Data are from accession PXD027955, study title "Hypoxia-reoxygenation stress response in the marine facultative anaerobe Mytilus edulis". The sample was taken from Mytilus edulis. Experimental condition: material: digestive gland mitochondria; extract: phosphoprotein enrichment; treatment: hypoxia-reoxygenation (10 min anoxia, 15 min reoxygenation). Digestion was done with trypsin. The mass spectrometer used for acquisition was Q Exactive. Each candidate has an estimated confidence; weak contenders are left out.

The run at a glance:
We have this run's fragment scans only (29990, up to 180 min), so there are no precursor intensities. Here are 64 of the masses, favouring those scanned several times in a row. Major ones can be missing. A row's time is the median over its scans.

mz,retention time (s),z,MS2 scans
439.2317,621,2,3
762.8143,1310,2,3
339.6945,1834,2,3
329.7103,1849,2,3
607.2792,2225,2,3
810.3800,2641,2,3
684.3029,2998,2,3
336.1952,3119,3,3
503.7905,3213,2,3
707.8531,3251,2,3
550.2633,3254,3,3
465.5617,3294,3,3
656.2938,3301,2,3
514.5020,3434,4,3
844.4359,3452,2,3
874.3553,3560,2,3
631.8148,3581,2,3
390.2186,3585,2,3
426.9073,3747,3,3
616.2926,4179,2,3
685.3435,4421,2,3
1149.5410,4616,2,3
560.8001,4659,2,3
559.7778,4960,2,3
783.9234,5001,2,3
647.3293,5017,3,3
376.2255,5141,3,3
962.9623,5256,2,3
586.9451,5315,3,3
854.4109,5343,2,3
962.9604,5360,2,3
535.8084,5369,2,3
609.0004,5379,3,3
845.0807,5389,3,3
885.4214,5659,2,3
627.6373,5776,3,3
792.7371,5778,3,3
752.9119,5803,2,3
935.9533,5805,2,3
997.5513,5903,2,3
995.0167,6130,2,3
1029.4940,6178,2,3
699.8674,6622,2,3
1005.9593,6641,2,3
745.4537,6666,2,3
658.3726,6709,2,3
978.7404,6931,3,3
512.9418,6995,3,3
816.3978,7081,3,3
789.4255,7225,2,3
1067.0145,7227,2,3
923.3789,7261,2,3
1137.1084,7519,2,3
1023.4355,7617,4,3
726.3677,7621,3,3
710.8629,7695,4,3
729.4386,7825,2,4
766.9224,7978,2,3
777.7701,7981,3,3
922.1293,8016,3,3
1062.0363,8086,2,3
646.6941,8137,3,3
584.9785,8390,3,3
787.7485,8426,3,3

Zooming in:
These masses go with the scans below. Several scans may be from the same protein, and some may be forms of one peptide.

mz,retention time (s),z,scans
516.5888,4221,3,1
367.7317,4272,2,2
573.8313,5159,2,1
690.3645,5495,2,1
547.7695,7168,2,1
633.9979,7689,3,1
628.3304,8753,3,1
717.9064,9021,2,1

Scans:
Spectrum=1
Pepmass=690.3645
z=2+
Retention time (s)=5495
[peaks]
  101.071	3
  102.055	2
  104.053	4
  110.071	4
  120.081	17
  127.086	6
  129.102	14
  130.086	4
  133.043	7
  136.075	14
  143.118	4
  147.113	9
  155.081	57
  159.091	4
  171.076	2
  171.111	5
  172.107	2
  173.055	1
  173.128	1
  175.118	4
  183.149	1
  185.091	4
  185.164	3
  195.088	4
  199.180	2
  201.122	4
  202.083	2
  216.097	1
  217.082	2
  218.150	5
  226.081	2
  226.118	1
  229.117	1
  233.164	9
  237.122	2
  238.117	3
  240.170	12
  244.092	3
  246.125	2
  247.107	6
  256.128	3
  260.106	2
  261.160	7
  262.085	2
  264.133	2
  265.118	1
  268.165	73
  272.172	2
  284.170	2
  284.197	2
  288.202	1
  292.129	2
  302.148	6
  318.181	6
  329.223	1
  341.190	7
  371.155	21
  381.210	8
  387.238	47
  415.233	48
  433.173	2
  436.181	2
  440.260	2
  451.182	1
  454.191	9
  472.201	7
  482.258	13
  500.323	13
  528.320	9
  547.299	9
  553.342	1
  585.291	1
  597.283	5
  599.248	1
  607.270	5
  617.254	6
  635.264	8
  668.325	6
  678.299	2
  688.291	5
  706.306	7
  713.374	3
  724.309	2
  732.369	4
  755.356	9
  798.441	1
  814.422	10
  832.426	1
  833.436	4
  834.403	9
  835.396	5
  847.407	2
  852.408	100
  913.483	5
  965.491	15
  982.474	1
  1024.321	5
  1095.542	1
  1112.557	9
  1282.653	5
Peptide: PGLFIPSADTYAK
Probability correct: 99%
Alternatives: nothing close
From: Hydroxysteroid dehydrogenase-like protein 1,Very-long-chain 3-oxoacyl-CoA reductase,Very-long-chain 3-oxoacyl-CoA reductase-B,Inactive hydroxysteroid dehydrogenase-like protein 1 (MEDL_39692, A0A8S3T7W0)
Peaks accounted for: 120.08 = imm. F, 127.09 = a_2, 129.10 = y_1-H2O, 130.09 = y_1-NH3, 136.08 = imm. Y, 143.12 = internal GL-CO, 147.11 = y_1, 155.08 = b_2, 171.11 = internal GL, 185.09 = internal PS, 201.12 = y_2-NH3, 217.08 = internal DT, 218.15 = y_2, 233.16 = internal LF-CO, 237.12 = internal TY-CO, 238.12 = internal PSA-H2O, 240.17 = a_3, 247.11 = internal TY-H2O, 256.13 = internal PSA, 261.16 = internal LF, 265.12 = internal TY, 268.17 = b_3, 318.18 = internal GLF, 371.16 = internal PSAD, 381.21 = y_3, 387.24 = a_4, 415.23 = b_4, 451.18 = internal ADTY, 472.20 = internal PSADT, 482.26 = y_4, 500.32 = a_5, 528.32 = b_5, 597.28 = y_5, 635.26 = internal PSADTY, 668.33 = y_6, 755.36 = y_7, 834.40 = y_8-H2O, 852.41 = y_8, 965.49 = y_9, 1095.54 = y_10-NH3, 1112.56 = y_10, 1282.65 = y_12

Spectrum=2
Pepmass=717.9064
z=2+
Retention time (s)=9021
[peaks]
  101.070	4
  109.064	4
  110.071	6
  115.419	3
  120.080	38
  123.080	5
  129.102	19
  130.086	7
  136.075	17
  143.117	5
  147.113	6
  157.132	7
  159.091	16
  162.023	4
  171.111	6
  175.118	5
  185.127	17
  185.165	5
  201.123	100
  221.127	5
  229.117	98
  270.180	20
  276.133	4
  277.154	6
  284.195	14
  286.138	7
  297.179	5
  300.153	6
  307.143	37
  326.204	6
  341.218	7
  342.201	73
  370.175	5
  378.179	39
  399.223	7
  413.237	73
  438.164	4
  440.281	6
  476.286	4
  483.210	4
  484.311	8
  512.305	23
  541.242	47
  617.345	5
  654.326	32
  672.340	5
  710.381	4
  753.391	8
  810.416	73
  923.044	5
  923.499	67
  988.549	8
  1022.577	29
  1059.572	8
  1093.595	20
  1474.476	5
Peptide: DILAVIGVLYAC[Carbamidomethyl]K
Probability correct: 99%
Alternatives: nothing close
From: Hydroxysteroid dehydrogenase-like protein 1,Very-long-chain 3-oxoacyl-CoA reductase,Very-long-chain 3-oxoacyl-CoA reductase-B,Inactive hydroxysteroid dehydrogenase-like protein 1 (MEDL_39692, A0A8S3T7W0)
Peaks accounted for: 129.10 = y_1-H2O, 130.09 = y_1-NH3, 136.08 = imm. Y, 143.12 = internal AV-CO, 147.11 = y_1, 157.13 = internal LA-CO, 171.11 = internal AV, 185.13 = internal LA, 201.12 = a_2, 229.12 = b_2, 270.18 = internal VIG, 277.15 = internal LY, 284.20 = internal LAV, 307.14 = y_2, 341.22 = internal AVIG, 342.20 = b_3, 378.18 = y_3, 413.24 = b_4, 484.31 = a_5, 512.31 = b_5, 541.24 = y_4, 654.33 = y_5, 753.39 = y_6, 810.42 = y_7, 923.50 = y_8, 1022.58 = y_9, 1093.60 = y_10

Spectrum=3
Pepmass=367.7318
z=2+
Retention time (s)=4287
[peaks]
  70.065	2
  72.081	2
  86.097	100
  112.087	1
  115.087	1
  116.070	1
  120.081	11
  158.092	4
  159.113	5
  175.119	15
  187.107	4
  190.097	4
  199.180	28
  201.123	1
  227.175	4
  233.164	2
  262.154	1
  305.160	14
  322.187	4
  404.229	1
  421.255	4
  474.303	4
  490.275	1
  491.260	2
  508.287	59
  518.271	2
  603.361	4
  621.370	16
Peptide: IFKAGAK
Probability correct: 35%
Alternatives: something else - 65%
From: non-specific protein-tyrosine kinase (MEDL_55462, A0A8S3UBV3), if the peptide is right
Peaks accounted for: 86.10 = imm. L/I, 120.08 = imm. F, 201.12 = y_2-NH3, 233.16 = a_2, 404.23 = internal FKAG, 474.30 = y_5, 621.37 = y_6

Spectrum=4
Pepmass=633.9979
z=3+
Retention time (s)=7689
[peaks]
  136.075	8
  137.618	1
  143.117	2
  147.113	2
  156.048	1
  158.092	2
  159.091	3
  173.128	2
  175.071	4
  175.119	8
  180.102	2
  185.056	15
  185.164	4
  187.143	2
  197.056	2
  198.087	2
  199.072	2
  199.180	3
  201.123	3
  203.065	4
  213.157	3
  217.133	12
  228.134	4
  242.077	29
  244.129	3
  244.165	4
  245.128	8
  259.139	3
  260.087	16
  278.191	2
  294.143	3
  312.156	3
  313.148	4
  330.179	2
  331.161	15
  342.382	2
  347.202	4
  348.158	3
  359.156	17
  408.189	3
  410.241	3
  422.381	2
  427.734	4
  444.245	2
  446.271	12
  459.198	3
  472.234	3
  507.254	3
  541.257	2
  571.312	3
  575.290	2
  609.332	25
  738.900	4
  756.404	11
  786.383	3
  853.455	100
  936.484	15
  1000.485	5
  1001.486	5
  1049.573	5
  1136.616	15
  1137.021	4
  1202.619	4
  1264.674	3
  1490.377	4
Peptide: DSGVIVQSLM[Oxidation]PFYVATR at M+1
Probability correct: 99%
Alternatives: nothing close
From: Hydroxysteroid dehydrogenase-like protein 1,Very-long-chain 3-oxoacyl-CoA reductase,Very-long-chain 3-oxoacyl-CoA reductase-B,Inactive hydroxysteroid dehydrogenase-like protein 1 (MEDL_39692, A0A8S3T7W0)
Peaks accounted for: 136.08 = imm. Y, 158.09 = y_1-NH3, 173.13 = internal SL-CO, 175.07 = a_2, 175.12 = y_1, 185.06 = b_2-H2O, 185.16 = internal VI-CO, 201.12 = internal SL, 203.07 = b_2, 213.16 = internal VI, 217.13 = internal PF-CO, 228.13 = internal VQ, 242.08 = b_3-H2O, 244.13 = internal SGV, 245.13 = internal PF, 259.14 = y_2-NH3, 260.09 = b_3, 330.18 = y_3-NH3, 331.16 = a_4, 347.20 = y_3, 348.16 = internal SLM[Oxidation], 359.16 = b_4, 408.19 = internal PFY, 444.25 = a_5, 446.27 = y_4, 472.23 = b_5, 571.31 = b_6, 609.33 = y_5, 756.40 = y_6, 786.38 = b_8, 853.46 = y_7, 936.48 = y_8-CH4SO, 1000.49 = y_8, 1001.49 = y_8 isotope, 1049.57 = y_9-CH4SO

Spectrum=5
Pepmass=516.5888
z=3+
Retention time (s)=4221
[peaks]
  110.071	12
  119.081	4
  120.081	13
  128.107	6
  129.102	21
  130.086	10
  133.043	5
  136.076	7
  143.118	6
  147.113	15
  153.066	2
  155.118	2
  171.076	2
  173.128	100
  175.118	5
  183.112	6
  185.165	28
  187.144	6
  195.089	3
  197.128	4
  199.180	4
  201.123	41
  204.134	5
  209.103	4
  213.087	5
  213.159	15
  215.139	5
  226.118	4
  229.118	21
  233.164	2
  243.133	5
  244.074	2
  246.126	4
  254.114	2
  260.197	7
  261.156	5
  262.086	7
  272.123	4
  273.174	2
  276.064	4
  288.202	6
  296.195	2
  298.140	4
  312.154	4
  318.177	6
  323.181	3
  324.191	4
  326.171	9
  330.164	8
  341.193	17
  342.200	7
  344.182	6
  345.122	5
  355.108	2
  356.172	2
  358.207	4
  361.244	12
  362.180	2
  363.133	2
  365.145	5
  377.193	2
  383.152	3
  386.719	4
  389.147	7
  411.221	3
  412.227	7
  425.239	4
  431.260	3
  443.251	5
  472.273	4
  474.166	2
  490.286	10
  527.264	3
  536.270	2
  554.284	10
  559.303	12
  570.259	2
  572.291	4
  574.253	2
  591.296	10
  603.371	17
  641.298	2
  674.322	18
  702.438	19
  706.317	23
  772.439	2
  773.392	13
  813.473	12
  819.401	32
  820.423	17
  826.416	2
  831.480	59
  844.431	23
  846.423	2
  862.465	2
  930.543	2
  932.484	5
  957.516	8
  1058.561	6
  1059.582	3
Peptide: VETC[Carbamidomethyl]TIAVDFAHGK
Probability correct: 99%
Alternatives: nothing close
From: Hydroxysteroid dehydrogenase-like protein 1,Very-long-chain 3-oxoacyl-CoA reductase,Very-long-chain 3-oxoacyl-CoA reductase-B,Inactive hydroxysteroid dehydrogenase-like protein 1 (MEDL_39692, A0A8S3T7W0)
Peaks accounted for: 110.07 = imm. H, 120.08 = imm. F, 129.10 = y_1-H2O, 130.09 = y_1-NH3, 133.04 = imm. C(cam), 147.11 = y_1, 201.12 = a_2, 204.13 = y_2, 229.12 = b_2, 312.15 = b_3-H2O, 323.18 = y_3-H2O, 330.16 = b_3, 341.19 = y_3, 345.12 = internal TC[Carbamidomethyl]T-H2O, 356.17 = internal FAH, 363.13 = internal TC[Carbamidomethyl]T, 412.23 = y_4, 559.30 = y_5, 674.32 = y_6, 773.39 = y_7, 826.42 = y_8-H2O, 844.43 = y_8, 957.52 = y_9, 1058.56 = y_10

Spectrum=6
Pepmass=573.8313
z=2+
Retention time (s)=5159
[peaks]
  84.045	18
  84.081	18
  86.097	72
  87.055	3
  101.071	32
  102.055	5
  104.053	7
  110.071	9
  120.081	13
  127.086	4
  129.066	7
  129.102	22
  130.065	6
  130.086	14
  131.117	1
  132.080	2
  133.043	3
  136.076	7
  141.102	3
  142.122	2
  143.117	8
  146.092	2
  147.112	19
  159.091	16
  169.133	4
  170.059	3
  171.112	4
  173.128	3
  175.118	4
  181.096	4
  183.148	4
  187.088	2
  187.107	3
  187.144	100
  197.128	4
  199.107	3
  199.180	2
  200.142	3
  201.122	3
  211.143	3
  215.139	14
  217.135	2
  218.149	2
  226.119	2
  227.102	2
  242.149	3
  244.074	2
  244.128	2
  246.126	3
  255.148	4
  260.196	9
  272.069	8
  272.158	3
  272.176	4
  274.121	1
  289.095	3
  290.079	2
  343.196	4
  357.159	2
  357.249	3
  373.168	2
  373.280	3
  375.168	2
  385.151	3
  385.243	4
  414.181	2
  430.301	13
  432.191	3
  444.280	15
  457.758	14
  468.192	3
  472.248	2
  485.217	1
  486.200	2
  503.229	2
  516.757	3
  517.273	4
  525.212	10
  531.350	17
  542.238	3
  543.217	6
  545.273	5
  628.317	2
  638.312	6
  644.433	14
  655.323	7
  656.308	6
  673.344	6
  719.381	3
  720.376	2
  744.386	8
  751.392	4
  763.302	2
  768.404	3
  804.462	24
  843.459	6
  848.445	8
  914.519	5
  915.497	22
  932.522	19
Peptide: TLQC[Carbamidomethyl]LTGLIK
Probability correct: 99%
Alternatives: nothing close
From: Hydroxysteroid dehydrogenase-like protein 1,Very-long-chain 3-oxoacyl-CoA reductase,Very-long-chain 3-oxoacyl-CoA reductase-B,Inactive hydroxysteroid dehydrogenase-like protein 1 (MEDL_39692, A0A8S3T7W0)
Peaks accounted for: 84.05 = imm. Q-NH3, 84.08 = imm. K-NH3, 86.10 = imm. L/I, 101.07 = imm. Q, 129.10 = y_1-H2O, 130.09 = y_1-NH3, 133.04 = imm. C(cam), 143.12 = internal GL-CO, 147.11 = y_1, 171.11 = internal GL, 187.14 = a_2, 197.13 = b_2-H2O, 215.14 = b_2, 242.15 = internal LQ, 246.13 = internal C[Carbamidomethyl]L-CO, 260.20 = y_2, 272.16 = internal LTG, 274.12 = internal C[Carbamidomethyl]L, 289.10 = internal QC[Carbamidomethyl], 343.20 = b_3, 357.16 = internal C[Carbamidomethyl]LT-H2O, 373.28 = y_3, 375.17 = internal C[Carbamidomethyl]LT, 385.24 = internal LTGL, 430.30 = y_4, 432.19 = internal C[Carbamidomethyl]LTG, 457.76 = y_8-H2O 2+, 485.22 = b_4-H2O, 486.20 = b_4-NH3, 503.23 = b_4, 531.35 = y_5, 644.43 = y_6, 804.46 = y_7, 914.52 = y_8-H2O, 915.50 = y_8-NH3, 932.52 = y_8

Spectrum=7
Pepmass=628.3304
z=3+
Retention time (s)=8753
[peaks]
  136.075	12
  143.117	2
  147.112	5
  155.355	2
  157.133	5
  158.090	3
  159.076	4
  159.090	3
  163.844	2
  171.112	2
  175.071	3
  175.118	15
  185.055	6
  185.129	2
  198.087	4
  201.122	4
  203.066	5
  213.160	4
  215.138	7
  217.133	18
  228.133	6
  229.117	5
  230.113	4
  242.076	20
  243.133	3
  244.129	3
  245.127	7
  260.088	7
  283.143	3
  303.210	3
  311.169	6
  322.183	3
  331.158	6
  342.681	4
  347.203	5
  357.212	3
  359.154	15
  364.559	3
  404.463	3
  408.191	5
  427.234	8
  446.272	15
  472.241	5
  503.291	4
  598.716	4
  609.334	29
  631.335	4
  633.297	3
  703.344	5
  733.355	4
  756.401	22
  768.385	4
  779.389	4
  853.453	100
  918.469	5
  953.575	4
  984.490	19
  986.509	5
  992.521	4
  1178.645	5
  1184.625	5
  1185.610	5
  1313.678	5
Peptide: DSGVIVQSLMPFYVATR
Probability correct: 99%
Alternatives: nothing close
From: Hydroxysteroid dehydrogenase-like protein 1,Very-long-chain 3-oxoacyl-CoA reductase,Very-long-chain 3-oxoacyl-CoA reductase-B,Inactive hydroxysteroid dehydrogenase-like protein 1 (MEDL_39692, A0A8S3T7W0)
Peaks accounted for: 136.08 = imm. Y, 143.12 = internal VA-CO, 158.09 = y_1-NH3, 171.11 = internal VA, 175.07 = a_2, 175.12 = y_1, 185.06 = b_2-H2O, 201.12 = internal SL, 203.07 = b_2, 213.16 = internal VI, 217.13 = internal PF-CO, 228.13 = internal VQ, 242.08 = b_3-H2O, 244.13 = internal SGV, 245.13 = internal PF, 260.09 = b_3, 331.16 = a_4, 347.20 = y_3, 357.21 = internal SGVI, 359.15 = b_4, 408.19 = internal PFY, 427.23 = y_7 2+, 446.27 = y_4, 472.24 = b_5, 609.33 = y_5, 756.40 = y_6, 768.39 = b_8-H2O, 853.45 = y_7, 984.49 = y_8, 1184.63 = y_10

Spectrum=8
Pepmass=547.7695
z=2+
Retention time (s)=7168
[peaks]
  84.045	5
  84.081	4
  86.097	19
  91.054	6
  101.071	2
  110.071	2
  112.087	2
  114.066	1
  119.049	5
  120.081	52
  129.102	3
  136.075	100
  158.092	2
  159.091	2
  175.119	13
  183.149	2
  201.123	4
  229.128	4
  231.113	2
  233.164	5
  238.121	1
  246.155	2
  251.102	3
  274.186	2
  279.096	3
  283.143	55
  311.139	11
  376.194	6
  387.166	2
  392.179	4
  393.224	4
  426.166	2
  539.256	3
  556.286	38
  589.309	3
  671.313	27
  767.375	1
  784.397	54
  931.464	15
Peptide: YFLDYFAR
Probability correct: 99%
Alternatives: nothing close
From: Hydroxysteroid dehydrogenase-like protein 1,Very-long-chain 3-oxoacyl-CoA reductase,Very-long-chain 3-oxoacyl-CoA reductase-B,Inactive hydroxysteroid dehydrogenase-like protein 1 (MEDL_39692, A0A8S3T7W0)
Peaks accounted for: 86.10 = imm. L/I, 112.09 = imm. R-NH3, 120.08 = imm. F, 136.08 = imm. Y, 158.09 = y_1-NH3, 175.12 = y_1, 229.13 = y_2-NH3, 246.16 = y_2, 251.10 = internal DY-CO, 279.10 = internal DY, 283.14 = a_2, 311.14 = b_2, 376.19 = y_3-NH3, 392.18 = internal LDY, 393.22 = y_3, 426.17 = internal DYF, 556.29 = y_4, 671.31 = y_5, 767.38 = y_6-NH3, 784.40 = y_6, 931.46 = y_7

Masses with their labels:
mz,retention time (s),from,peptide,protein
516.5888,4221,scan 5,VETC[Carbamidomethyl]TIAVDFAHGK,"Hydroxysteroid dehydrogenase-like protein 1,Very-long-chain 3-oxoacyl-CoA reductase,Very-long-chain 3-oxoacyl-CoA reductase-B,Inactive hydroxysteroid dehydrogenase-like protein 1 (A0A8S3T7W0)"
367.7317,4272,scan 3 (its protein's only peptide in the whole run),IFKAGAK (only a guess),"non-specific protein-tyrosine kinase (A0A8S3UBV3), if the peptide is right (rests on one peptide)"
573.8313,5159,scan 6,TLQC[Carbamidomethyl]LTGLIK,"Hydroxysteroid dehydrogenase-like protein 1,Very-long-chain 3-oxoacyl-CoA reductase,Very-long-chain 3-oxoacyl-CoA reductase-B,Inactive hydroxysteroid dehydrogenase-like protein 1 (A0A8S3T7W0)"
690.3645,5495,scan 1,PGLFIPSADTYAK,"Hydroxysteroid dehydrogenase-like protein 1,Very-long-chain 3-oxoacyl-CoA reductase,Very-long-chain 3-oxoacyl-CoA reductase-B,Inactive hydroxysteroid dehydrogenase-like protein 1 (A0A8S3T7W0)"
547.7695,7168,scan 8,YFLDYFAR,"Hydroxysteroid dehydrogenase-like protein 1,Very-long-chain 3-oxoacyl-CoA reductase,Very-long-chain 3-oxoacyl-CoA reductase-B,Inactive hydroxysteroid dehydrogenase-like protein 1 (A0A8S3T7W0)"
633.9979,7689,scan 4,DSGVIVQSLM[Oxidation]PFYVATR at M+1,"Hydroxysteroid dehydrogenase-like protein 1,Very-long-chain 3-oxoacyl-CoA reductase,Very-long-chain 3-oxoacyl-CoA reductase-B,Inactive hydroxysteroid dehydrogenase-like protein 1 (A0A8S3T7W0)"
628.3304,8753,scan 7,DSGVIVQSLMPFYVATR,"Hydroxysteroid dehydrogenase-like protein 1,Very-long-chain 3-oxoacyl-CoA reductase,Very-long-chain 3-oxoacyl-CoA reductase-B,Inactive hydroxysteroid dehydrogenase-like protein 1 (A0A8S3T7W0)"
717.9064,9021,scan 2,DILAVIGVLYAC[Carbamidomethyl]K,"Hydroxysteroid dehydrogenase-like protein 1,Very-long-chain 3-oxoacyl-CoA reductase,Very-long-chain 3-oxoacyl-CoA reductase-B,Inactive hydroxysteroid dehydrogenase-like protein 1 (A0A8S3T7W0)"

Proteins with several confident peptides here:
- Scans 1, 2, 4, 5, 6, 7 and 8: 6 peptides of Hydroxysteroid dehydrogenase-like protein 1,Very-long-chain 3-oxoacyl-CoA reductase,Very-long-chain 3-oxoacyl-CoA reductase-B,Inactive hydroxysteroid dehydrogenase-like protein 1 (MEDL_39692, A0A8S3T7W0). These scans cover residues 23-35, 37-46, 117-130, 261-268, 276-292 and 303-315 of its 386 residues.